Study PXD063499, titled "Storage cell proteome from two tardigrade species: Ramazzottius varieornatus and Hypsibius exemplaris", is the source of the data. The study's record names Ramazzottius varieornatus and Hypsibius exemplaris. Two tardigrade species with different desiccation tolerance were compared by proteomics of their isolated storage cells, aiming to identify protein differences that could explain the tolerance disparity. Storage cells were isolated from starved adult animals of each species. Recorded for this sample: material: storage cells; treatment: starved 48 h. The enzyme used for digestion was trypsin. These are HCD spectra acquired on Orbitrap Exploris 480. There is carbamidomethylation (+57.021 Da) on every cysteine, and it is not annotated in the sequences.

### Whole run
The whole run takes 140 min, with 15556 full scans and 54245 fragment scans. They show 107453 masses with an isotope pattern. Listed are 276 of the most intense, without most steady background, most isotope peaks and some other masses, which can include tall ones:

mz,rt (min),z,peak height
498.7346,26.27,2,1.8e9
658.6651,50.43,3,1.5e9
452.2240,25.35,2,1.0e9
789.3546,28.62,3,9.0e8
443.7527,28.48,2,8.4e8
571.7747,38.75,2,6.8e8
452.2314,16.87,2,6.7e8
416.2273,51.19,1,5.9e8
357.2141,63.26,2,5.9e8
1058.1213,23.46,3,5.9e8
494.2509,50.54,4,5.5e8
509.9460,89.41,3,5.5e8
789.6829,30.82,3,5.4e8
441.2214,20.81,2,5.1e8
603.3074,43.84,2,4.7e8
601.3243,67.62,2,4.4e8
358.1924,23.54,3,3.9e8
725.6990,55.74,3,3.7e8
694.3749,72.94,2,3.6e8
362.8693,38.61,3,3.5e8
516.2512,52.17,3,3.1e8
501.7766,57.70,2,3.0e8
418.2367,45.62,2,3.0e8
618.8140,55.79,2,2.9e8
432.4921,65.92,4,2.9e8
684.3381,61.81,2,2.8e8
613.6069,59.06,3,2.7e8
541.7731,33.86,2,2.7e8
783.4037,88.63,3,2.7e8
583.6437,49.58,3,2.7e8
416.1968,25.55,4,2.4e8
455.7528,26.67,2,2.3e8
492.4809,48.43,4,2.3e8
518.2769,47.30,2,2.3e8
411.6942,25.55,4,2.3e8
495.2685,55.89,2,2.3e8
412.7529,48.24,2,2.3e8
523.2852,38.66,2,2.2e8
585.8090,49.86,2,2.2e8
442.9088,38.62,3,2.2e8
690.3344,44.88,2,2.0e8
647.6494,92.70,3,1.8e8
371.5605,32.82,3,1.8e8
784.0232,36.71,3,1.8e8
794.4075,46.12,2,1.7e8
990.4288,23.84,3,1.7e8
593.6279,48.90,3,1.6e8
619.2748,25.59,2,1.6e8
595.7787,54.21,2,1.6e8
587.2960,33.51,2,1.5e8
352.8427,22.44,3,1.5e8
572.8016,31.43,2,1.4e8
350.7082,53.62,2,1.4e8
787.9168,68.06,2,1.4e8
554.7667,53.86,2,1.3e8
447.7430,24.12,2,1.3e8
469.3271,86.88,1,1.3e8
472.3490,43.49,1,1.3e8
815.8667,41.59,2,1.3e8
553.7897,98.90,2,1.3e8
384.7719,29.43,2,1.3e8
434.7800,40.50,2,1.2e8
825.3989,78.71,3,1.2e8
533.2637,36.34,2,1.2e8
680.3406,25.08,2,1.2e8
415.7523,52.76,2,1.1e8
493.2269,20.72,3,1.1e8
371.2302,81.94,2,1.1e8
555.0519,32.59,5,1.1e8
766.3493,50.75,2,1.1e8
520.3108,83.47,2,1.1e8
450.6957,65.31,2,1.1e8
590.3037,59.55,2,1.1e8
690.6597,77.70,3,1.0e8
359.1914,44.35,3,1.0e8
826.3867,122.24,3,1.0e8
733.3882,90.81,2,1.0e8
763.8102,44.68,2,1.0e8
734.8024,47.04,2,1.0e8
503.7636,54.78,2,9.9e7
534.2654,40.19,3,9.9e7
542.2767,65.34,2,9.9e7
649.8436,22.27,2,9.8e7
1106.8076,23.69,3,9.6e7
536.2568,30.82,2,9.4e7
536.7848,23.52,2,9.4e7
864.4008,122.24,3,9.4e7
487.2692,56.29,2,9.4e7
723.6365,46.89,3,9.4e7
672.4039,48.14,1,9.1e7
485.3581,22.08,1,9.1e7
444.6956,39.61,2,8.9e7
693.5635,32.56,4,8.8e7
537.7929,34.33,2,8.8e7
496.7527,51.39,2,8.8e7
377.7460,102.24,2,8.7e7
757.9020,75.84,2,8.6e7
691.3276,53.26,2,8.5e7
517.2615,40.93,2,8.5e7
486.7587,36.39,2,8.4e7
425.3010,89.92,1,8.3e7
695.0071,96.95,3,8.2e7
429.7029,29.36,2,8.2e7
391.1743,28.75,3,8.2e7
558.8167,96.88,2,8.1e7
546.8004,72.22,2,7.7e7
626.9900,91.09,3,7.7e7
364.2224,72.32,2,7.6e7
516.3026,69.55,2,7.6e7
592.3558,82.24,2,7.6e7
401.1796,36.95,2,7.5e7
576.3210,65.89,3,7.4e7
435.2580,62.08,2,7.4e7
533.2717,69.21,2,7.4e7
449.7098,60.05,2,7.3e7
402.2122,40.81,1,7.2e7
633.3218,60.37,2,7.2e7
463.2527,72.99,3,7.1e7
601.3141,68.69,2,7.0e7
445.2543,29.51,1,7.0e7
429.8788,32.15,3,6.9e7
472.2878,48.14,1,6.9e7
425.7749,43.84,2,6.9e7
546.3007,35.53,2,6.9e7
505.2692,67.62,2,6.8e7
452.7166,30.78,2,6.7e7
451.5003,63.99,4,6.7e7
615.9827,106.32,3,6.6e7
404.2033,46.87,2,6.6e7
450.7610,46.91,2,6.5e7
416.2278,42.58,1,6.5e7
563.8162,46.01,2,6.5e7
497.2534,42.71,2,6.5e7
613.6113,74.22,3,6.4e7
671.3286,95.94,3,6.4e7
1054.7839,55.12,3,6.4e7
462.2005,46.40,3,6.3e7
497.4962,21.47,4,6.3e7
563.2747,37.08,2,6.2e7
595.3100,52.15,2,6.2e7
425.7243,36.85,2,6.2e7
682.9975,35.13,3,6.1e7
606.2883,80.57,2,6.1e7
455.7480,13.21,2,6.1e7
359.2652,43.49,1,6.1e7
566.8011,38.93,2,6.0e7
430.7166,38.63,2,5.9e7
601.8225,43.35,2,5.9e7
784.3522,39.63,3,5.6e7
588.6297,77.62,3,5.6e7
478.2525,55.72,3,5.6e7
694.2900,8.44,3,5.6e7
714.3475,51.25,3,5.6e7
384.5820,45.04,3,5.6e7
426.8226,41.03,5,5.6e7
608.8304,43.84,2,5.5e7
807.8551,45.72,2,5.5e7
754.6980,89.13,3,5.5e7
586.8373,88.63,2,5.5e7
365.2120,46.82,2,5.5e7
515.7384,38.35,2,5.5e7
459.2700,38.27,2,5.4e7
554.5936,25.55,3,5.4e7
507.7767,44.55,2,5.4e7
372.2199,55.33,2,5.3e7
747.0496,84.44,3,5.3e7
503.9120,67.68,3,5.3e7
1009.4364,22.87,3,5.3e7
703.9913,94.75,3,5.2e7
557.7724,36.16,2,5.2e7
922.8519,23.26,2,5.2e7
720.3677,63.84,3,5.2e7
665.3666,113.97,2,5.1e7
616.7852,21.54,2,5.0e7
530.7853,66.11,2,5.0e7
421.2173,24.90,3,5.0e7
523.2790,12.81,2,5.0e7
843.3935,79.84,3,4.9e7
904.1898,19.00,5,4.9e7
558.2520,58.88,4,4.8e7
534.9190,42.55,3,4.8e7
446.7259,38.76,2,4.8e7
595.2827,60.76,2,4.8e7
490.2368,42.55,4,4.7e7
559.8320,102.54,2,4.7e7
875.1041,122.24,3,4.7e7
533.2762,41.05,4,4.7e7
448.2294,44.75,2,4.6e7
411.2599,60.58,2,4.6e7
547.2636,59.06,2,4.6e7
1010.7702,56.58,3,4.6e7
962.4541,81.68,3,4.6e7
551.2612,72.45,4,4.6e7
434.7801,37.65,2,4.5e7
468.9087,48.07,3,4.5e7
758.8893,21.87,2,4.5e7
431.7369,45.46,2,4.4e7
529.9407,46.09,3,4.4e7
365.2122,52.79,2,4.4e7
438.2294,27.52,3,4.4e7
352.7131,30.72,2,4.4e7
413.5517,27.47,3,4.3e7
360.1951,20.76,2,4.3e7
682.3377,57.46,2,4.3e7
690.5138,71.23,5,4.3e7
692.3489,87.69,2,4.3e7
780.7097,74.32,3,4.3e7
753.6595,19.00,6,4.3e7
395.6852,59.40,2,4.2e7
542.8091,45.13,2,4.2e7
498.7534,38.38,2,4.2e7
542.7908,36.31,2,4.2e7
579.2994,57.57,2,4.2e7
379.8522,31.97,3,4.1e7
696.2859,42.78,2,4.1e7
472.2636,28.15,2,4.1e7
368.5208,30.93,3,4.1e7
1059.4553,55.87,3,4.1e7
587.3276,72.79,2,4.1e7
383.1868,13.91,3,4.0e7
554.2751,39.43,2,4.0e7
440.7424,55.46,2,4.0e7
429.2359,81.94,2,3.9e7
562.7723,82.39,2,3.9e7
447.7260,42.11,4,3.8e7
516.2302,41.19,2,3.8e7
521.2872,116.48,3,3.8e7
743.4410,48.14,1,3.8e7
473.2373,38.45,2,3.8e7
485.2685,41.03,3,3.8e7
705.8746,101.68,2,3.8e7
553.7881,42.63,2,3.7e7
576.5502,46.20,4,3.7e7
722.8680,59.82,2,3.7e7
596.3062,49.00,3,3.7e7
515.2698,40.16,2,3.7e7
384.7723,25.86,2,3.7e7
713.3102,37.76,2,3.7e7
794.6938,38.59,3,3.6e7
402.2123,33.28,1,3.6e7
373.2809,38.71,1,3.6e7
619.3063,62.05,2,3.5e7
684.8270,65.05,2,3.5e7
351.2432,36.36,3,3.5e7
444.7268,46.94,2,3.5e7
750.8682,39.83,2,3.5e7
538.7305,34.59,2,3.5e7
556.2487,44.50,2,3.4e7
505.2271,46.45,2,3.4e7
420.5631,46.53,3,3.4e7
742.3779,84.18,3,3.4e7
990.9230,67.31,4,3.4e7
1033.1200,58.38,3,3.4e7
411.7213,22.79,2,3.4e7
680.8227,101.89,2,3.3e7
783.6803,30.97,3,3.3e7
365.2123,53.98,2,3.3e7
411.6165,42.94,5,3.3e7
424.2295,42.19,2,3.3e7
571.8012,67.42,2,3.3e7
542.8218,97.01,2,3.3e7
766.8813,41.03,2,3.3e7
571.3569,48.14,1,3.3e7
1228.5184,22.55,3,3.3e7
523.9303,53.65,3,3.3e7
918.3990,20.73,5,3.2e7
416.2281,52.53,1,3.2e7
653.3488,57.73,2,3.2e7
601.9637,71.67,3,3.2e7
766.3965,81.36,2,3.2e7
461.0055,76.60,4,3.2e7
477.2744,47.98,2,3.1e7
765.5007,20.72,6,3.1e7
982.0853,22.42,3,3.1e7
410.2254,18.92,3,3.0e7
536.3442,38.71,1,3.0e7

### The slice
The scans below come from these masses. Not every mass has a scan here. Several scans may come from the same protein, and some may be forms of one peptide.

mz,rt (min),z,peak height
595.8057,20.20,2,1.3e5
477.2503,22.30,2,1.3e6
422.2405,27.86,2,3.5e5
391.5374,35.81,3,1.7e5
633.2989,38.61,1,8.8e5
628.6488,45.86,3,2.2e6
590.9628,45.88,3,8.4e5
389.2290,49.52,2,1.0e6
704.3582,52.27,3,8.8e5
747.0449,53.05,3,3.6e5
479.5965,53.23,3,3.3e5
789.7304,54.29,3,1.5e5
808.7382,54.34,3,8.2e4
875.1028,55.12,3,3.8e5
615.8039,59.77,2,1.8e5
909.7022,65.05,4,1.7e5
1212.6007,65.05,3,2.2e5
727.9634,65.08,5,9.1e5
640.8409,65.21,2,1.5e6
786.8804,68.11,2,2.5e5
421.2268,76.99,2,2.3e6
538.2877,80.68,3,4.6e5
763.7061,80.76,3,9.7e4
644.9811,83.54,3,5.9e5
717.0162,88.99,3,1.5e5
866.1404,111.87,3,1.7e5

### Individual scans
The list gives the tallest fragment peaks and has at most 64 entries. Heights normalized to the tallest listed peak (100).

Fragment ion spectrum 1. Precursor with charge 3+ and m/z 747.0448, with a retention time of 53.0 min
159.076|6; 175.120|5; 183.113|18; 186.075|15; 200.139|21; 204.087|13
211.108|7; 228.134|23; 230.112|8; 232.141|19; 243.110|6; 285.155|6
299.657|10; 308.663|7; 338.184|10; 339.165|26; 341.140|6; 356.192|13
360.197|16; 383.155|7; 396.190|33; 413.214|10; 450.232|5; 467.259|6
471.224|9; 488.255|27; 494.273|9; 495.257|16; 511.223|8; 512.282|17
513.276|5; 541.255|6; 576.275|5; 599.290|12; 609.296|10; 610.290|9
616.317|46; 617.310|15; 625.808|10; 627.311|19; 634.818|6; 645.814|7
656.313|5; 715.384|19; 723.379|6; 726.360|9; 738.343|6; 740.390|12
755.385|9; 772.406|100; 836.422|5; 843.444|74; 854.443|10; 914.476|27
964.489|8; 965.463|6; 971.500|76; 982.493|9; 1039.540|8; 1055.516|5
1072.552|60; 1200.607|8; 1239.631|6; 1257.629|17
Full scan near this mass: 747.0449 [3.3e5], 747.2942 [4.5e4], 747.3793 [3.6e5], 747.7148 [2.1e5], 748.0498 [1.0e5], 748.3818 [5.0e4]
Leading candidate: QVQGVDLNQGQTGAAGVQQQGR
Estimated probability: 99%
Protein: Chitin-binding type-2 domain-containing protein (RvY_13323-1, A0A1D1VRI6)
Annotated peaks:
- 159.076: TG internal
- 175.120: y1
- 200.139: a2
- 211.108: b2-NH3
- 228.134: b2
- 230.112: QT internal
- 232.141: y2
- 243.110: NQ internal
- 285.155: VQG internal
- 308.663: y5 2+
- 338.184: b3-H2O
- 339.165: b3-NH3
- 356.192: b3
- 360.197: y3
- 396.190: b4-NH3
- 413.214: b4
- 488.255: y4
- 494.273: b5-H2O
- 495.257: b5-NH3
- 512.282: b5
- 599.290: y5-NH3
- 609.296: b6-H2O
- 610.290: b6-NH3
- 616.317: y5
- 627.311: b6
- 715.384: y6
- 740.390: b7
- 755.385: y7-NH3
- 772.406: y7
- 836.422: b8-H2O
- 843.444: y8
- 854.443: b8
- 914.476: y9
- 964.489: b9-H2O
- 965.463: b9-NH3
- 971.500: y10
- 982.493: b9
- 1055.516: y11-NH3
- 1072.552: y11
- 1200.607: y12
- 1239.631: y13-H2O
- 1257.629: y13

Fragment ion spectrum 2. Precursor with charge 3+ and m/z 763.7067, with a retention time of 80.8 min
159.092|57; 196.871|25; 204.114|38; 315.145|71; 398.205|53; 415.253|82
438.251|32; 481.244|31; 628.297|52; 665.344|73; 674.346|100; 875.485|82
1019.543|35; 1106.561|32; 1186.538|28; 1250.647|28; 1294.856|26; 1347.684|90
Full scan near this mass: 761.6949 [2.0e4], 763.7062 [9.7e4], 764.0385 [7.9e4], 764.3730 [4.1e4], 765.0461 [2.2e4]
Leading candidate: unassigned

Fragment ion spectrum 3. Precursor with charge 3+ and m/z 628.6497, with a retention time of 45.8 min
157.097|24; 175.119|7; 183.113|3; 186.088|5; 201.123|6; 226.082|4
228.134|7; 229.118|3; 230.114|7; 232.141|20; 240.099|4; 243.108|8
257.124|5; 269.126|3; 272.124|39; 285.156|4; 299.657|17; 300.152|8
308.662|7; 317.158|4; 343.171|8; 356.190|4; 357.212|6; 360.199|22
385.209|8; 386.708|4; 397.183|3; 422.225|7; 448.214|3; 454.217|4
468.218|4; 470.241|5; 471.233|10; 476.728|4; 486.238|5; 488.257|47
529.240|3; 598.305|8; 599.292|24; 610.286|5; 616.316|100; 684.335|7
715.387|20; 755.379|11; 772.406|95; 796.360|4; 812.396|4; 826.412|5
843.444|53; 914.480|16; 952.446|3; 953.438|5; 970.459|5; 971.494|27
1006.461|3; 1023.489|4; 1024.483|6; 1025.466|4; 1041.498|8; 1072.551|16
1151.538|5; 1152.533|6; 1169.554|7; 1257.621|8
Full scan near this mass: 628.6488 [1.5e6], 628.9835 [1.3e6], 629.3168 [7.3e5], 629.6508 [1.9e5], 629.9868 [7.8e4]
Compared with scan 1, this peptide measures about 355.19 Da lighter. Shared peaks include that scan's y5 2+, y6, y7, y8, y9, y10, y11 and y13. Shifted by that mass: scan 1's b5 to 157.097 (b2 here), b6 to 272.124 (b3 here), b7 to 385.209 (b4 here).
Leading candidate: GVDLNQGQTGAAGVQQQGR
Estimated probability: 99%
Protein: Chitin-binding type-2 domain-containing protein (RvY_13323-1, A0A1D1VRI6)
Annotated peaks:
- 157.097: b2
- 175.119: y1
- 186.088: QG internal
- 201.123: DL-CO internal
- 228.134: LN internal
- 229.118: DL internal
- 230.114: QT internal
- 232.141: y2
- 243.108: NQ internal
- 257.124: QQ internal
- 272.124: b3
- 285.156: GVQ internal
- 300.152: y5-NH3 2+
- 308.662: y5 2+
- 343.171: y3-NH3
- 356.190: LNQ internal
- 357.212: a4
- 360.199: y3
- 385.209: b4
- 386.708: y7 2+
- 422.225: y8 2+
- 471.233: y4-NH3
- 488.257: y4
- 599.292: y5-NH3
- 610.286: b6-NH3
- 616.316: y5
- 684.335: b7
- 715.387: y6
- 755.379: y7-NH3
- 772.406: y7
- 812.396: b8
- 826.412: y8-NH3
- 843.444: y8
- 914.480: y9
- 952.446: b10-H2O
- 953.438: b10-NH3
- 970.459: b10
- 971.494: y10
- 1023.489: b11-H2O
- 1041.498: b11
- 1072.551: y11
- 1151.538: b13-H2O
- 1152.533: b13-NH3
- 1169.554: b13
- 1257.621: y13

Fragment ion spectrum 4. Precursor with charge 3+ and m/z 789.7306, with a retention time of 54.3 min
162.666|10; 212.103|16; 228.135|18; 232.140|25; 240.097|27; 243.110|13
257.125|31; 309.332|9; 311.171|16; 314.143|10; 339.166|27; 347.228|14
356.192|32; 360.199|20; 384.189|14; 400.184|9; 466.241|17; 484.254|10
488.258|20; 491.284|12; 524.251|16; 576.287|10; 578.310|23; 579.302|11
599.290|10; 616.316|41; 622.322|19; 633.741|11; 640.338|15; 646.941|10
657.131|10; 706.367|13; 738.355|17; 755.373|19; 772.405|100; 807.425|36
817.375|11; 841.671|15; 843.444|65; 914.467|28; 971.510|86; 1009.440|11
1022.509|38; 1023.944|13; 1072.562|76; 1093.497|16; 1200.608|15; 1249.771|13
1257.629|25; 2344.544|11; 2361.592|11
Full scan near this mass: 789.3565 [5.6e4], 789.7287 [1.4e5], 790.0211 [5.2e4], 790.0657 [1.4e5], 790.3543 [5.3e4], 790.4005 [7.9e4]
Relative to scan 1, this peptide measures about 128.06 Da heavier. Recurring here: scan 1's y3, y4, y5, y7, y8, y10, y12 and y13. Shifted by that mass: scan 1's b2 to 356.192 (b3 here), b3 to 484.254 (b4 here), b5 to 640.338 (b6 here), b6 to 755.373 (b7 here).
Leading candidate: QQVQGVDLNQGQTGAAGVQQQGR
Estimated probability: 99%
Protein: Chitin-binding type-2 domain-containing protein (RvY_13323-1, A0A1D1VRI6)
Annotated peaks:
- 228.135: QV internal
- 232.140: y2
- 240.097: b2-NH3
- 243.110: NQ internal
- 257.125: b2
- 314.143: QGQ internal
- 339.166: b3-NH3
- 356.192: b3
- 360.199: y3
- 400.184: QGVD internal
- 466.241: b4-H2O
- 484.254: b4
- 488.258: y4
- 524.251: b5-NH3
- 599.290: y5-NH3
- 616.316: y5
- 640.338: b6
- 755.373: b7
- 772.405: y7
- 843.444: y8
- 971.510: y10
- 1200.608: y12
- 1257.629: y13

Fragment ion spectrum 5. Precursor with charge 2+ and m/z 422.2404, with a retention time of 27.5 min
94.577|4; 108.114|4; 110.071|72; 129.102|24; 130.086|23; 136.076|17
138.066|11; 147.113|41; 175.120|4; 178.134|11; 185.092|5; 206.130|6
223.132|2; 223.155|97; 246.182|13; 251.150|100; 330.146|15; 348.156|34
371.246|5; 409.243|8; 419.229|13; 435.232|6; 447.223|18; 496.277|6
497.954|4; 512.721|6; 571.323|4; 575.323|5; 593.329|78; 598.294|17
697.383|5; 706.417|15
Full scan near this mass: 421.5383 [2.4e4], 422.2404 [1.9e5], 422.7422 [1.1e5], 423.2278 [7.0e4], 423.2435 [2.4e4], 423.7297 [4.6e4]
Leading candidate: HLPSYVK
Estimated probability: 99%
Protein: Peroxiredoxin-5 (RvY_07519-1, A0A1D1V2Q5)
Annotated peaks:
- 110.071: imm(H)
- 129.102: y1-H2O
- 130.086: y1-NH3
- 136.076: imm(Y)
- 147.113: y1
- 185.092: PS internal
- 223.155: a2
- 246.182: y2
- 251.150: b2
- 330.146: PSY-H2O internal
- 348.156: PSY internal
- 409.243: y3
- 435.232: b4
- 447.223: PSYV internal
- 496.277: y4
- 575.323: y5-H2O
- 593.329: y5
- 598.294: b5
- 706.417: y6

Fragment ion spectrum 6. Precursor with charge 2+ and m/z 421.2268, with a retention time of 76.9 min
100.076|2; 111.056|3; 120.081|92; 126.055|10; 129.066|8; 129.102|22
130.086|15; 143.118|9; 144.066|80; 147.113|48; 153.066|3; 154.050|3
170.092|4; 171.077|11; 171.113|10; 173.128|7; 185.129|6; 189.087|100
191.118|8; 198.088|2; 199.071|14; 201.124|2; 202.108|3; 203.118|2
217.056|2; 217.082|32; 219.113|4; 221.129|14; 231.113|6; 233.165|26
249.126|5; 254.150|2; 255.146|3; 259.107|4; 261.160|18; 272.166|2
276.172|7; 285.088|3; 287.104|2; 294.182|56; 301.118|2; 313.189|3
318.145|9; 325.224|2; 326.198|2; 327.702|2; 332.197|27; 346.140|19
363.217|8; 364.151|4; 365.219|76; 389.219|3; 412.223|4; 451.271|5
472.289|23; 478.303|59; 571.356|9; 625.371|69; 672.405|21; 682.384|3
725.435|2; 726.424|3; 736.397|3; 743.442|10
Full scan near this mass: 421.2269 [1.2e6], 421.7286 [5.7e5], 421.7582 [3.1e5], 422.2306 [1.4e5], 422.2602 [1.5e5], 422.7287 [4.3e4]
Leading candidate: DTFIAFK
Estimated probability: 99%
Protein: Polysaccharide lyase 14 domain-containing protein (BV898_19089, A0A9X6NI21, Hypsibius exemplaris)
Annotated peaks:
- 120.081: imm(F)
- 129.102: y1-H2O
- 130.086: y1-NH3
- 147.113: y1
- 185.129: IA internal
- 189.087: a2
- 191.118: AF-CO internal
- 199.071: b2-H2O
- 217.082: b2
- 219.113: AF internal
- 221.129: TF-CO internal
- 231.113: TF-H2O internal
- 233.165: FI-CO internal
- 249.126: TF internal
- 261.160: FI internal
- 276.172: y2-H2O
- 294.182: y2
- 313.189: y5 2+
- 332.197: FIA internal
- 346.140: b3-H2O
- 364.151: b3
- 365.219: y3
- 412.223: p-H2O 2+
- 478.303: y4
- 625.371: y5
- 726.424: y6

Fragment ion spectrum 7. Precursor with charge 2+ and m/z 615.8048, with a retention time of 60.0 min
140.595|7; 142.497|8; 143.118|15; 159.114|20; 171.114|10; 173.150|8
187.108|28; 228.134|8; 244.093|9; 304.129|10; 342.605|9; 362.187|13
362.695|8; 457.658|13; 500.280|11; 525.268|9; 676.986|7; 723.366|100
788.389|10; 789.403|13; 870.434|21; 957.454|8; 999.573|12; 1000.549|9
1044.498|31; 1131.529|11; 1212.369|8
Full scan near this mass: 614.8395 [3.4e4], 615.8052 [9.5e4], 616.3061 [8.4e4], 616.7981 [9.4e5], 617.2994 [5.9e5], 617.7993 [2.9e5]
Leading candidate: VSSSFPTSSFGK
Estimated probability: 99%
Protein: Uncharacterized protein (RvY_04013, A0A1D1UVR1)
Annotated peaks:
- 159.114: a2
- 187.108: b2
- 362.187: y7 2+
- 525.268: y5
- 723.366: y7
- 870.434: y8
- 1044.498: y10
- 1131.529: y11

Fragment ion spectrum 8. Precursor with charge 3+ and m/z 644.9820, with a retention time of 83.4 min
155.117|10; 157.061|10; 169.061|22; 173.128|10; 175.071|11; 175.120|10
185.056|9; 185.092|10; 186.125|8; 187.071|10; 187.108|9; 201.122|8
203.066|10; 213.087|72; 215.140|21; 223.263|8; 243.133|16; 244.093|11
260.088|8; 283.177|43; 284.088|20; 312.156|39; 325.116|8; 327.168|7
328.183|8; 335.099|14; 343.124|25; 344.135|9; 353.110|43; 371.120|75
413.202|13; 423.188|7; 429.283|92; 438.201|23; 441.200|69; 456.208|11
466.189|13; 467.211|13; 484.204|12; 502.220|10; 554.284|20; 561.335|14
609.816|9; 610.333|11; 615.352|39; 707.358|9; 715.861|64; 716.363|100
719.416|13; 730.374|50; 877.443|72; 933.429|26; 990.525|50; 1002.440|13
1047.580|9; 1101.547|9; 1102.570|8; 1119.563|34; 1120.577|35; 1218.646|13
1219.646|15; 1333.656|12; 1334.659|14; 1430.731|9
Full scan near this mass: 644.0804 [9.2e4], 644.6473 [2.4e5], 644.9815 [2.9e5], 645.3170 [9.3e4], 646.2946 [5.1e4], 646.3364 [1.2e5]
Leading candidate: EGDSLPDVEIFDGEPGKK isolated at M+1
Estimated probability: 99%
Protein: Peroxiredoxin-5 (RvY_07519-1, A0A1D1V2Q5)
Annotated peaks:
- 169.061: b2-H2O
- 173.128: SL-CO internal
- 175.071: DS-CO internal
- 185.056: DS-H2O internal
- 185.092: PD-CO internal
- 186.125: GK internal
- 187.071: b2
- 201.122: SL internal
- 203.066: DS internal
- 213.087: PD internal
- 215.140: y4 2+
- 243.133: EI internal
- 260.088: GDS internal
- 283.177: PGK internal
- 284.088: b3-H2O
- 312.156: PDV internal
- 371.120: b4-H2O
- 413.202: DSLP internal
- 429.283: y4
- 441.200: PDVE internal
- 484.204: b5-H2O
- 502.220: b5
- 554.284: PDVEI internal
- 609.816: y11 2+
- 615.352: y6
- 707.358: y13-NH3 2+
- 715.861: y13 2+
- 716.363: y13 2+ isotope
- 730.374: y7
- 877.443: y8
- 990.525: y9
- 1101.547: y10-H2O
- 1119.563: y10
- 1218.646: y11
- 1219.646: y11 isotope
- 1333.656: y12
- 1334.659: y12 isotope
- 1430.731: y13

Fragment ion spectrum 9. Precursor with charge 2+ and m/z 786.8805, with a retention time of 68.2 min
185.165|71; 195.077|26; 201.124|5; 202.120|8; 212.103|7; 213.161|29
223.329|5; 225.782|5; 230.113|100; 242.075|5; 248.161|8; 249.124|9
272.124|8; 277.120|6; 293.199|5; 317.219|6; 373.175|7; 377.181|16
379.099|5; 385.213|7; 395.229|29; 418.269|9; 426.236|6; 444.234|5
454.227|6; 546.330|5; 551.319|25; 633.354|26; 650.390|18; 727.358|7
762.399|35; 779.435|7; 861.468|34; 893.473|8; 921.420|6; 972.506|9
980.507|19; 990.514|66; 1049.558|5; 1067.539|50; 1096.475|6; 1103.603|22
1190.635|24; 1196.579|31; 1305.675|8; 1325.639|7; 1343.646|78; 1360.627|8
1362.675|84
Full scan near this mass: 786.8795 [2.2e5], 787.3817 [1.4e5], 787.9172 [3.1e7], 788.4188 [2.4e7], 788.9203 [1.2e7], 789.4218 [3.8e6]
Leading candidate: TQFESSNEVGVFTK
Estimated probability: 99%
Protein: Eukaryotic translation initiation factor 6 (RvY_07074-1, A0A1D1V5Z1)
Annotated peaks:
- 202.120: a2
- 212.103: b2-H2O
- 230.113: b2
- 248.161: y2
- 249.124: FT internal
- 277.120: FE internal
- 377.181: b3
- 395.229: y3
- 551.319: y5
- 633.354: y6-NH3
- 650.390: y6
- 727.358: y13-H2O 2+
- 762.399: y7-NH3
- 779.435: y7
- 893.473: y8
- 980.507: y9
- 1067.539: y10
- 1196.579: y11
- 1325.639: y12-H2O
- 1343.646: y12

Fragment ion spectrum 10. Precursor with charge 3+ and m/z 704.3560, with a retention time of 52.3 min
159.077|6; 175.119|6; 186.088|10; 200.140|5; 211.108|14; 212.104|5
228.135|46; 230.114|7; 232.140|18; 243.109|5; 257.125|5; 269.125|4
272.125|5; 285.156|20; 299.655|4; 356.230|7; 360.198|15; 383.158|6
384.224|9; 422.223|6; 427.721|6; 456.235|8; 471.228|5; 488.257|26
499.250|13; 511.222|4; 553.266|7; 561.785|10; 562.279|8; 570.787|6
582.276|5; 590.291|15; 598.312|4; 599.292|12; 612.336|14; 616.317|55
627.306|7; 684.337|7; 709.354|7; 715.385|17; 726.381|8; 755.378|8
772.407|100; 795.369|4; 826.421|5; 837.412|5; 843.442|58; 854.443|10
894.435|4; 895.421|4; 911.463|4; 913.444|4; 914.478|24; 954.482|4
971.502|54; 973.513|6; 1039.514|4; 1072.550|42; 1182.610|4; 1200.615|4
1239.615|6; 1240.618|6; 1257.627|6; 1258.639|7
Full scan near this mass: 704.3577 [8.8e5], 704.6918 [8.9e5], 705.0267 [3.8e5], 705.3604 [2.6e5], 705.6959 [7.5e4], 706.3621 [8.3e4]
Compared with scan 1, the neutral mass is about 128.07 Da lighter. Recurring here: scan 1's y6, y7, y8, y9, y10, y11, y12 and y13. Moved by the same mass: scan 1's b4 to 285.156 (b3 here), b5 to 384.224 (b4 here), b6 to 499.250 (b5 here), b7 to 612.336 (b6 here), b8 to 726.381 (b7 here).
Leading candidate: VQGVDLNQGQTGAAGVQQQGR
Estimated probability: 99%
Protein: Chitin-binding type-2 domain-containing protein (RvY_13323-1, A0A1D1VRI6)
Annotated peaks:
- 159.077: TG internal
- 175.119: y1
- 186.088: QG internal
- 200.140: a2
- 211.108: b2-NH3
- 212.104: QT-H2O internal
- 228.135: b2
- 230.114: QT internal
- 232.140: y2
- 243.109: NQ internal
- 257.125: QQ internal
- 272.125: GVD internal
- 285.156: b3
- 356.230: a4
- 360.198: y3
- 384.224: b4
- 422.223: y8 2+
- 471.228: y4-NH3
- 488.257: y4
- 499.250: b5
- 599.292: y5-NH3
- 612.336: b6
- 616.317: y5
- 684.337: y14-H2O 2+
- 709.354: b7-NH3
- 715.385: y6
- 726.381: b7
- 755.378: y7-NH3
- 772.407: y7
- 826.421: y8-NH3
- 837.412: b8-NH3
- 843.442: y8
- 854.443: b8
- 894.435: b9-NH3
- 911.463: b9
- 914.478: y9
- 954.482: y10-NH3
- 971.502: y10
- 1039.514: b10
- 1072.550: y11
- 1200.615: y12
- 1239.615: y13-H2O
- 1240.618: y13-H2O isotope
- 1257.627: y13
- 1258.639: y13 isotope

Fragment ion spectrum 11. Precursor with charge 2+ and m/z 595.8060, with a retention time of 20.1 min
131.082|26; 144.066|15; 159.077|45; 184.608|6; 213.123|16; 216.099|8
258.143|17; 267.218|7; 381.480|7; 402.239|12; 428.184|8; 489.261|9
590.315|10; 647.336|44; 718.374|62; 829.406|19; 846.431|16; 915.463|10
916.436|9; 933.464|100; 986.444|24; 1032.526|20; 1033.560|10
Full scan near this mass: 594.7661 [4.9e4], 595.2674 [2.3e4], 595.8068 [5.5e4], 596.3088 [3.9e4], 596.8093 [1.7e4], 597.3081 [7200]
Leading candidate: SAVSQAGTSGPTK
Estimated probability: 99%
Protein: Uncharacterized protein (RvY_12098-1, A0A1D1VR00)
Annotated peaks:
- 131.082: a2
- 159.077: b2
- 216.099: SQ internal
- 258.143: b3
- 402.239: y4
- 590.315: y6
- 647.336: y7
- 718.374: y8
- 829.406: y9-NH3
- 846.431: y9
- 916.436: y10-NH3
- 933.464: y10
- 1032.526: y11

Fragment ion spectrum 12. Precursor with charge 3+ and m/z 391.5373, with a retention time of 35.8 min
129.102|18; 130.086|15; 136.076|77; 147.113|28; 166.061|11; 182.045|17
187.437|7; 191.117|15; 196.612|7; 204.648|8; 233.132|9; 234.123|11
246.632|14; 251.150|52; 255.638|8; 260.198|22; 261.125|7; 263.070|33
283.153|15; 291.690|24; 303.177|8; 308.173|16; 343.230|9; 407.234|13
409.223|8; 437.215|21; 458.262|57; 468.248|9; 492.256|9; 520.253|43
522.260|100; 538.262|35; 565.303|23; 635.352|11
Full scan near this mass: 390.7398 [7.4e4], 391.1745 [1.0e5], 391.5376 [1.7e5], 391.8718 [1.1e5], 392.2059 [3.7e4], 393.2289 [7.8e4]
Leading candidate: LHGETIDM[Oxidation]IK
Estimated probability: 99%
Protein: Uncharacterized protein (RvY_12098-1, A0A1D1VR00)
Annotated peaks:
- 129.102: y1-H2O
- 130.086: y1-NH3
- 147.113: y1
- 251.150: b2
- 260.198: y2
- 263.070: DM[Oxidation] internal
- 308.173: b3
- 407.234: y3
- 409.223: a4
- 437.215: b4
- 458.262: y4-CH4SO
- 520.253: b5-H2O
- 522.260: y4
- 538.262: b5
- 635.352: y5

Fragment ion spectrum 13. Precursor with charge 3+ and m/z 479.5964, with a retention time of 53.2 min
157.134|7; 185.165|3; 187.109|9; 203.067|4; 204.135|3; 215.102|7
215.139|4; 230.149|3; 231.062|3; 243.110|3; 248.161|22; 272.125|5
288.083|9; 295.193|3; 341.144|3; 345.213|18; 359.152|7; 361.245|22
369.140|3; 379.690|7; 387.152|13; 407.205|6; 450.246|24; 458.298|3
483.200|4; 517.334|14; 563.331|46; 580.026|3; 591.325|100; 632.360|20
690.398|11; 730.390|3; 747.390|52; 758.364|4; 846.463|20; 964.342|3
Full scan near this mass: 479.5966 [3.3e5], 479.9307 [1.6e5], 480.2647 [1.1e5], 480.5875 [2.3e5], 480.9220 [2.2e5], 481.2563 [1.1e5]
Leading candidate: RYSAIVDDGVITK
Estimated probability: 99%
Protein: Peroxiredoxin-5 (RvY_07519-1, A0A1D1V2Q5)
Annotated peaks:
- 187.109: VD-CO internal
- 203.067: DD-CO internal
- 215.102: VD internal
- 215.139: IT internal
- 230.149: y2-H2O
- 231.062: DD internal
- 248.161: y2
- 272.125: DGV internal
- 288.083: DDG internal
- 361.245: y3
- 387.152: VDDG internal
- 407.205: b3
- 517.334: y5
- 563.331: a5
- 591.325: b5
- 632.360: y6
- 690.398: b6
- 747.390: y7
- 846.463: y8

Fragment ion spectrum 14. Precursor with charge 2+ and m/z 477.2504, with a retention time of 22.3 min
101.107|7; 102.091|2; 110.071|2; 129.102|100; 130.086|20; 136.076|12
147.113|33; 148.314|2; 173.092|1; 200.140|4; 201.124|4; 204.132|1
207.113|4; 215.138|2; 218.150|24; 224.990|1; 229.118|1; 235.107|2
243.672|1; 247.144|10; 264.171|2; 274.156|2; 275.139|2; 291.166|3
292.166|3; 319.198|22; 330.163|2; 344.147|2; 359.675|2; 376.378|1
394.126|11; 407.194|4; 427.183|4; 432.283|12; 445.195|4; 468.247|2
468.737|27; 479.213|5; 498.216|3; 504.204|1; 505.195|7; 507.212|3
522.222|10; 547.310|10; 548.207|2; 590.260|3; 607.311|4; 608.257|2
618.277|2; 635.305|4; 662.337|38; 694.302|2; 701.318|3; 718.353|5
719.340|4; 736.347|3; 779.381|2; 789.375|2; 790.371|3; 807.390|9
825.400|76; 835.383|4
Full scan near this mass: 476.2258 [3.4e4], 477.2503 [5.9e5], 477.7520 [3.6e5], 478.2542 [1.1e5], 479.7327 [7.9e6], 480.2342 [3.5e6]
Leading candidate: KYDDITAK
Estimated probability: 99%
Protein: Peroxiredoxin-5 (RvY_07519-1, A0A1D1V2Q5)
Annotated peaks:
- 101.107: a1
- 129.102: y1-H2O
- 130.086: y1-NH3
- 136.076: imm(Y)
- 147.113: y1
- 173.092: TA internal
- 200.140: y2-H2O
- 201.124: y2-NH3
- 215.138: IT internal
- 218.150: y2
- 229.118: DI internal
- 264.171: a2
- 274.156: y5 2+
- 275.139: b2-NH3
- 292.166: b2
- 319.198: y3
- 344.147: DDI internal
- 359.675: b6-H2O 2+
- 394.126: YDD internal
- 407.194: b3
- 432.283: y4
- 445.195: DDIT internal
- 468.247: p-H2O 2+
- 468.737: p-NH3 2+
- 504.204: b4-H2O
- 505.195: b4-NH3
- 507.212: YDDI internal
- 522.222: b4
- 547.310: y5
- 607.311: a5
- 618.277: b5-NH3
- 635.305: b5
- 662.337: y6
- 736.347: b6
- 789.375: b7-H2O
- 790.371: b7-NH3
- 807.390: b7
- 825.400: y7

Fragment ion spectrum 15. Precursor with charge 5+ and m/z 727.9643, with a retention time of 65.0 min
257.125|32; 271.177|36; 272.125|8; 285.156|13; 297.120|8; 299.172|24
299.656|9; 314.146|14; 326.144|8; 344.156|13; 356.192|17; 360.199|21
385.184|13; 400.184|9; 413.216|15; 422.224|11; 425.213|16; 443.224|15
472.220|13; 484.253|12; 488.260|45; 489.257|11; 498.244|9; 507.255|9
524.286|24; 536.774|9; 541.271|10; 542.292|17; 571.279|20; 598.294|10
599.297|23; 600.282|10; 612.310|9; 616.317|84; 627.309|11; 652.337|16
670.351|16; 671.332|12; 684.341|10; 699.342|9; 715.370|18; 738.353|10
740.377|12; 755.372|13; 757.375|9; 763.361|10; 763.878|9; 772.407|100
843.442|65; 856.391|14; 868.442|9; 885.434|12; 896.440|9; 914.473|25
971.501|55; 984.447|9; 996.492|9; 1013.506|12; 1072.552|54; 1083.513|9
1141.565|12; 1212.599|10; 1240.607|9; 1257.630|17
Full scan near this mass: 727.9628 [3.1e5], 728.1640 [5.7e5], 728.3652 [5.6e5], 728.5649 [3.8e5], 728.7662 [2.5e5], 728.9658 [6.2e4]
Against scan 4, this peptide measures about 1268.62 Da heavier. Recurring here: scan 4's y3, y4, y5, y7, y8, y10 and y13.
Leading candidate: AGAVGSVGASQQQAGQQVQGVDLNQGQTGAAGVQQQGR
Estimated probability: 99%
Protein: Chitin-binding type-2 domain-containing protein (RvY_13323-1, A0A1D1VRI6)
Annotated peaks:
- 257.125: QQ internal
- 271.177: a4
- 272.125: GVD internal
- 285.156: VQG internal
- 299.172: b4
- 314.146: GQQ internal
- 326.144: SQQ-H2O internal
- 344.156: SQQ internal
- 356.192: b5
- 360.199: y3
- 385.184: QQQ internal
- 400.184: QGVD internal
- 413.216: GQQV internal
- 422.224: y8 2+
- 425.213: b6-H2O
- 443.224: b6
- 484.253: QQVQ internal
- 488.260: y4
- 524.286: b7-H2O
- 536.774: y11 2+
- 542.292: b7
- 599.297: y5-NH3
- 616.317: y5
- 652.337: b9-H2O
- 670.351: b9
- 684.341: y14-H2O 2+
- 755.372: y7-NH3
- 757.375: b10
- 772.407: y7
- 843.442: y8
- 885.434: b11
- 914.473: y9
- 971.501: y10
- 1013.506: b12
- 1072.552: y11
- 1141.565: b13
- 1212.599: b14
- 1240.607: y13-NH3
- 1257.630: y13

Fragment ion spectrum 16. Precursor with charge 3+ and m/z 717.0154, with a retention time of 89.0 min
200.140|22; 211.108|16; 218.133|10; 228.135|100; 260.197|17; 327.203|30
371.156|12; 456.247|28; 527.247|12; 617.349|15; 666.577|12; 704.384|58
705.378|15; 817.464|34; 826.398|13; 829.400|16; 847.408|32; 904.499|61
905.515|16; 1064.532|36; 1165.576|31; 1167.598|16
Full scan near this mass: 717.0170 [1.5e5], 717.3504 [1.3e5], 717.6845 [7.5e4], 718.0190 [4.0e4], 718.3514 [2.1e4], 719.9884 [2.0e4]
Leading candidate: LNVEPDGTGTTCSLSDEILK
Estimated probability: 99%
Protein: Peroxiredoxin-5 (RvY_07519-1, A0A1D1V2Q5)
Annotated peaks:
- 200.140: a2
- 211.108: b2-NH3
- 228.135: b2
- 260.197: y2
- 327.203: b3
- 371.156: PDGT internal
- 456.247: b4
- 617.349: y5
- 704.384: y6
- 817.464: y7
- 826.398: b8
- 847.408: y16 2+
- 904.499: y8
- 1064.532: y9
- 1165.576: y10

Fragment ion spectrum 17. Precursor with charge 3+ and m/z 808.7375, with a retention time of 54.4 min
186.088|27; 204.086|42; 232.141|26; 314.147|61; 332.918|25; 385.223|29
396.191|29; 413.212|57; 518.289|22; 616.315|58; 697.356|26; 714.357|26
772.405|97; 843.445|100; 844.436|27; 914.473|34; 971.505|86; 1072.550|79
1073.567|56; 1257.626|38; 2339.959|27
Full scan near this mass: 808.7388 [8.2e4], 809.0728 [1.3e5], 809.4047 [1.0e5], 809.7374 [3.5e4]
Against scan 4, this peptide measures about 57.02 Da heavier. Recurring here: that scan's y2, y5, y7, y8, y10 and y13. Moved by the same mass: scan 4's b2 to 314.147 (b3 here), b3 to 413.212 (b4 here), b6 to 697.356 (b7 here).
Leading candidate: GQQVQGVDLNQGQTGAAGVQQQGR
Estimated probability: 99%
Protein: Chitin-binding type-2 domain-containing protein (RvY_13323-1, A0A1D1VRI6)
Annotated peaks:
- 186.088: b2
- 232.141: y2
- 314.147: b3
- 396.191: b4-NH3
- 413.212: b4
- 616.315: y5
- 697.356: b7
- 772.405: y7
- 843.445: y8
- 914.473: y9
- 971.505: y10
- 1072.550: y11
- 1257.626: y13

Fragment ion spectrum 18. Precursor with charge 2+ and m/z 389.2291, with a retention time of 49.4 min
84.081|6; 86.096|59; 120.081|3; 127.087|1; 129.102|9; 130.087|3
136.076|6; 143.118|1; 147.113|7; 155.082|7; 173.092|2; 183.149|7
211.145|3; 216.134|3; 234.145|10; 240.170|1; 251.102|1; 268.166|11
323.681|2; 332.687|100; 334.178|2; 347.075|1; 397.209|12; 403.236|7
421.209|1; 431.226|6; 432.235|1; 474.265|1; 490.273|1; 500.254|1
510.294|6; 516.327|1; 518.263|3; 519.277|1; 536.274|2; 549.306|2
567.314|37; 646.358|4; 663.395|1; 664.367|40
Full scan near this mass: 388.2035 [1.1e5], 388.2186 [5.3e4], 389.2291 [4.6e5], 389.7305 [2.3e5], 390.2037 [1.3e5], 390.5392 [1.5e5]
Leading candidate: LPGLYSK
Estimated probability: 99%
Protein: Polysaccharide lyase 14 domain-containing protein (BV898_19089, A0A9X6NI21, Hypsibius exemplaris)
Annotated peaks:
- 84.081: imm(K-NH3)
- 86.096: imm(L/I)
- 127.087: PG-CO internal
- 129.102: y1-H2O
- 130.087: y1-NH3
- 136.076: imm(Y)
- 147.113: y1
- 155.082: PG internal
- 183.149: a2
- 211.145: b2
- 216.134: y2-H2O
- 234.145: y2
- 240.170: a3
- 251.102: YS internal
- 268.166: b3
- 323.681: y6-H2O 2+
- 332.687: y6 2+
- 334.178: GLY internal
- 397.209: y3
- 421.209: GLYS internal
- 431.226: PGLY internal
- 510.294: y4
- 518.263: PGLYS internal
- 549.306: y5-H2O
- 567.314: y5
- 646.358: y6-H2O
- 664.367: y6

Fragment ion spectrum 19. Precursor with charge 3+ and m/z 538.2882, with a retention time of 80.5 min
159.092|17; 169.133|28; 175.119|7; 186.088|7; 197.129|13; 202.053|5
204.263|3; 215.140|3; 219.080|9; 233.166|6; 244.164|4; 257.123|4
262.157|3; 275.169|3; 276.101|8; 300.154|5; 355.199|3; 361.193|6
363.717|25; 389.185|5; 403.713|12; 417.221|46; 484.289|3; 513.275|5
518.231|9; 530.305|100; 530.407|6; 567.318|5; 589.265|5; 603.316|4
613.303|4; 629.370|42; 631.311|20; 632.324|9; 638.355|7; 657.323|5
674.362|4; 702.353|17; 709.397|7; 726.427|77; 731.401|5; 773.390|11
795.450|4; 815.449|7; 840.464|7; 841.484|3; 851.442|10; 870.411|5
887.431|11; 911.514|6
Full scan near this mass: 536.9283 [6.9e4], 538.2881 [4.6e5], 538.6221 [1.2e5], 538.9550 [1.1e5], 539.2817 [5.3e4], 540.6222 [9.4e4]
Leading candidate: AM[Oxidation]GLELAANPVLGNAR
Estimated probability: 99%
Protein: Peroxiredoxin-5 (RvY_07519-1, A0A1D1V2Q5)
Annotated peaks:
- 169.133: PV-CO internal
- 175.119: y1
- 186.088: AN internal
- 197.129: PV internal
- 219.080: b2
- 257.123: AAN internal
- 276.101: b3
- 300.154: GLE internal
- 355.199: y7-NH3 2+
- 361.193: a4
- 363.717: y7 2+
- 389.185: b4
- 417.221: y4
- 513.275: y5-NH3
- 518.231: b5
- 530.305: y5
- 567.318: b6-CH4SO
- 603.316: a6
- 613.303: b6-H2O
- 629.370: y6
- 631.311: b6
- 638.355: b7-CH4SO
- 702.353: b7
- 709.397: y7-NH3
- 726.427: y7
- 773.390: b8
- 840.464: y8
- 870.411: b9-NH3
- 887.431: b9
- 911.514: y9

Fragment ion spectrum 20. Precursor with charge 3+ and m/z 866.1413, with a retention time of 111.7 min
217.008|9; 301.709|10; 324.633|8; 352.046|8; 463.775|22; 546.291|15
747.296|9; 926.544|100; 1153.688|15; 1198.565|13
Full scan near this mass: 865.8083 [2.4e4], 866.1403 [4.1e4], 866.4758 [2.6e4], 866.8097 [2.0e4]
Leading candidate: AKIEDQDELSSLLQVPLVAGTVNR isolated at M+1
Estimated probability: 60%
Competing matches: something else (confidence 40%)
Protein: Eukaryotic translation initiation factor 6 (RvY_07074-1, A0A1D1V5Z1), if the peptide is right
Annotated peaks:
- 463.775: y9 2+
- 546.291: y5
- 926.544: y9
- 1153.688: y11
- 1198.565: b11-H2O

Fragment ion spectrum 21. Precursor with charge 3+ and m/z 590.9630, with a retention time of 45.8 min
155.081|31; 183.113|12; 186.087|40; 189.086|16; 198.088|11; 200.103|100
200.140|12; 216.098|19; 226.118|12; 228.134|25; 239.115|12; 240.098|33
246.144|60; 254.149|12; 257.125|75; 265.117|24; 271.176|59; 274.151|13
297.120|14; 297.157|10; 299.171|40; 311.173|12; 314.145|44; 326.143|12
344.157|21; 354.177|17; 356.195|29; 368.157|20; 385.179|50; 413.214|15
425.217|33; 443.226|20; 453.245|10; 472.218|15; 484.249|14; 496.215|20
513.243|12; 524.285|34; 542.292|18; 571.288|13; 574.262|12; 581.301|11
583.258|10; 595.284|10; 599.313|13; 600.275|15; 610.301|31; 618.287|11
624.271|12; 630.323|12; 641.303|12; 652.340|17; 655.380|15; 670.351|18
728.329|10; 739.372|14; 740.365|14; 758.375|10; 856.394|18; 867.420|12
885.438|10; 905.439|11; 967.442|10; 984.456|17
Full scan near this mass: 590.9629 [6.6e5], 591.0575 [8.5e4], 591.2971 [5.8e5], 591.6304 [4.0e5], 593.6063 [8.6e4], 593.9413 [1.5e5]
Against scan 15, this peptide measures about 1864.92 Da lighter. Recurring here: scan 15's b4, b5, b6, b7, b9 and b11.
Leading candidate: AGAVGSVGASQQQAGQQVQ
Estimated probability: 99%
Protein: Chitin-binding type-2 domain-containing protein (RvY_13323-1, A0A1D1VRI6)
Annotated peaks:
- 198.088: GAS-H2O internal
- 200.103: b3
- 216.098: GAS internal
- 228.134: y2-H2O
- 246.144: y2
- 257.125: QAG internal
- 271.176: a4
- 299.171: b4
- 314.145: GQQ internal
- 326.143: SQQ-H2O internal
- 344.157: SQQ internal
- 356.195: b5
- 413.214: GQQV internal
- 425.217: b6-H2O
- 443.226: b6
- 472.218: SQQQ internal
- 484.249: y4-H2O
- 524.285: b7-H2O
- 542.292: b7
- 581.301: b8-H2O
- 599.313: b8
- 630.323: y6
- 652.340: b9-H2O
- 670.351: b9
- 739.372: b10-H2O
- 758.375: y7
- 867.420: b11-H2O
- 885.438: b11

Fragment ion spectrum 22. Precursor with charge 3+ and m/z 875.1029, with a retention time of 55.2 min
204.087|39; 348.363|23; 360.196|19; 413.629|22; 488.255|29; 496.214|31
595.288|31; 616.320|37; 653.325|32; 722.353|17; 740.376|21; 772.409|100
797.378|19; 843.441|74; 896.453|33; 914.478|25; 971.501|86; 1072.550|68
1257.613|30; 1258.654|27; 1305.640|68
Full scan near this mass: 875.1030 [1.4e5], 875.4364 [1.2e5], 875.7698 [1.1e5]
Compared with scan 17, this peptide measures about 199.10 Da heavier. The peaks in common include scan 17's y5, y7, y8, y9, y10, y11 and y13. Moved by the same mass: scan 17's b7 to 896.453 (b9 here).
Leading candidate: QAGQQVQGVDLNQGQTGAAGVQQQGR
Estimated probability: 90%
Protein: Chitin-binding type-2 domain-containing protein (RvY_13323-1, A0A1D1VRI6)
Annotated peaks:
- 360.196: y3
- 488.255: y4
- 496.214: b5-NH3
- 595.288: b6-NH3
- 616.320: y5
- 722.353: b7-H2O
- 740.376: b7
- 772.409: y7
- 797.378: b8
- 843.441: y8
- 896.453: b9
- 914.478: y9
- 971.501: y10
- 1072.550: y11
- 1257.613: y13

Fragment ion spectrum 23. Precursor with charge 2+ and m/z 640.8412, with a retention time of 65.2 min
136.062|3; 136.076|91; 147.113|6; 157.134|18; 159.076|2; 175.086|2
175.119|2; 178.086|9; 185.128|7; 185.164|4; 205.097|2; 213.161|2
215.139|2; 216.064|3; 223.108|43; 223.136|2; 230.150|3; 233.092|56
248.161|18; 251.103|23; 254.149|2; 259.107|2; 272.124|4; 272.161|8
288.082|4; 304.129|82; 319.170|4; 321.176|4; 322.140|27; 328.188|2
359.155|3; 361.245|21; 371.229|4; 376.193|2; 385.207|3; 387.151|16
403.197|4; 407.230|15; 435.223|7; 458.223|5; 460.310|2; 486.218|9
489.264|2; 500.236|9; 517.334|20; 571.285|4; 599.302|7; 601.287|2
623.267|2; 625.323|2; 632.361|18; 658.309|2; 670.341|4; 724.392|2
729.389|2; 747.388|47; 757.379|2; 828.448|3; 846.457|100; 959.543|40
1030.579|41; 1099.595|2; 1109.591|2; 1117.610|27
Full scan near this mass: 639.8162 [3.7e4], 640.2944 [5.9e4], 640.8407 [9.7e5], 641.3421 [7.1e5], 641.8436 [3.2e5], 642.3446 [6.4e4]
Relative to scan 13, the neutral mass is about 156.10 Da lighter. Shared peaks include that scan's y2, y3, y5, y6, y7 and y8. Moved by the same mass: that scan's b3 to 251.103 (b2 here), b5 to 435.223 (b4 here).
Leading candidate: YSAIVDDGVITK
Estimated probability: 99%
Protein: Peroxiredoxin-5 (RvY_07519-1, A0A1D1V2Q5)
Annotated peaks:
- 136.076: imm(Y)
- 147.113: y1
- 157.134: AI-CO internal
- 159.076: SA internal
- 185.128: AI internal
- 185.164: IV-CO internal
- 213.161: IV internal
- 215.139: IT internal
- 223.108: a2
- 230.150: y2-H2O
- 233.092: b2-H2O
- 248.161: y2
- 251.103: b2
- 254.149: SAI-H2O internal
- 272.124: DGV internal
- 272.161: SAI internal
- 288.082: DDG internal
- 304.129: b3-H2O
- 322.140: b3
- 328.188: IVD internal
- 361.245: y3
- 371.229: SAIV internal
- 385.207: DGVI internal
- 387.151: VDDG internal
- 407.230: a4
- 435.223: b4
- 460.310: y4
- 517.334: y5
- 632.361: y6
- 747.388: y7
- 828.448: y8-H2O
- 846.457: y8
- 959.543: y9
- 1030.579: y10
- 1099.595: y11-H2O
- 1117.610: y11

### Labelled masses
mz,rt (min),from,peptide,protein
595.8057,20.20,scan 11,SAVSQAGTSGPTK,Uncharacterized protein (A0A1D1VR00)
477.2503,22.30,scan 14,KYDDITAK,Peroxiredoxin-5 (A0A1D1V2Q5)
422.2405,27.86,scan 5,HLPSYVK,Peroxiredoxin-5 (A0A1D1V2Q5)
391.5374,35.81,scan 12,LHGETIDM[Oxidation]IK,Uncharacterized protein (A0A1D1VR00)
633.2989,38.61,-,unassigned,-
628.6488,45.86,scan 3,GVDLNQGQTGAAGVQQQGR,Chitin-binding type-2 domain-containing protein (A0A1D1VRI6)
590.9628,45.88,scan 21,AGAVGSVGASQQQAGQQVQ,Chitin-binding type-2 domain-containing protein (A0A1D1VRI6)
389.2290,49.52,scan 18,LPGLYSK,Polysaccharide lyase 14 domain-containing protein (A0A9X6NI21)
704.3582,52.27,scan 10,VQGVDLNQGQTGAAGVQQQGR,Chitin-binding type-2 domain-containing protein (A0A1D1VRI6)
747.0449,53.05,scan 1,QVQGVDLNQGQTGAAGVQQQGR,Chitin-binding type-2 domain-containing protein (A0A1D1VRI6)
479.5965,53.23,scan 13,RYSAIVDDGVITK,Peroxiredoxin-5 (A0A1D1V2Q5)
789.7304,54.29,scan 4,QQVQGVDLNQGQTGAAGVQQQGR,Chitin-binding type-2 domain-containing protein (A0A1D1VRI6)
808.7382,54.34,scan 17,GQQVQGVDLNQGQTGAAGVQQQGR,Chitin-binding type-2 domain-containing protein (A0A1D1VRI6)
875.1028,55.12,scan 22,QAGQQVQGVDLNQGQTGAAGVQQQGR,Chitin-binding type-2 domain-containing protein (A0A1D1VRI6)
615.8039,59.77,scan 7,VSSSFPTSSFGK,Uncharacterized protein (A0A1D1UVR1)
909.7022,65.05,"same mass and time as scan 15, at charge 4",AGAVGSVGASQQQAGQQVQGVDLNQGQTGAAGVQQQGR,Chitin-binding type-2 domain-containing protein (A0A1D1VRI6)
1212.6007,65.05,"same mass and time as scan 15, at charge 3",AGAVGSVGASQQQAGQQVQGVDLNQGQTGAAGVQQQGR,Chitin-binding type-2 domain-containing protein (A0A1D1VRI6)
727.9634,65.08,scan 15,AGAVGSVGASQQQAGQQVQGVDLNQGQTGAAGVQQQGR,Chitin-binding type-2 domain-containing protein (A0A1D1VRI6)
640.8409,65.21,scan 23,YSAIVDDGVITK,Peroxiredoxin-5 (A0A1D1V2Q5)
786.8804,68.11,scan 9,TQFESSNEVGVFTK,Eukaryotic translation initiation factor 6 (A0A1D1V5Z1)
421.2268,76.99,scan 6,DTFIAFK,Polysaccharide lyase 14 domain-containing protein (A0A9X6NI21)
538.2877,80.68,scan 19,AM[Oxidation]GLELAANPVLGNAR,Peroxiredoxin-5 (A0A1D1V2Q5)
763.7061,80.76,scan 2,unassigned,-
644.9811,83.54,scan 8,EGDSLPDVEIFDGEPGKK isolated at M+1,Peroxiredoxin-5 (A0A1D1V2Q5)
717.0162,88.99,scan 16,LNVEPDGTGTTCSLSDEILK,Peroxiredoxin-5 (A0A1D1V2Q5)
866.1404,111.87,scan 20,AKIEDQDELSSLLQVPLVAGTVNR isolated at M+1 (uncertain),"Eukaryotic translation initiation factor 6 (A0A1D1V5Z1), if the peptide is right"

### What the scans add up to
- Scans 1, 3, 4, 10, 15, 17, 21 and 22: 8 peptides of Chitin-binding type-2 domain-containing protein (RvY_13323-1, A0A1D1VRI6). These scans cover residues 228-265 of its 295 residues.
- Scans 5, 8, 13, 14, 16, 19 and 23: 7 peptides of Peroxiredoxin-5 (RvY_07519-1, A0A1D1V2Q5). These scans cover residues 5-22, 51-65, 107-122 and 125-157 of its 159 residues.
- Scans 6 and 18: 2 peptides of Polysaccharide lyase 14 domain-containing protein (BV898_19089, A0A9X6NI21, Hypsibius exemplaris). These scans cover residues 141-147 and 284-290 of its 297 residues.
- Scans 11 and 12: 2 peptides of Uncharacterized protein (RvY_12098-1, A0A1D1VR00). These scans cover residues 29-41 and 144-153 of its 164 residues.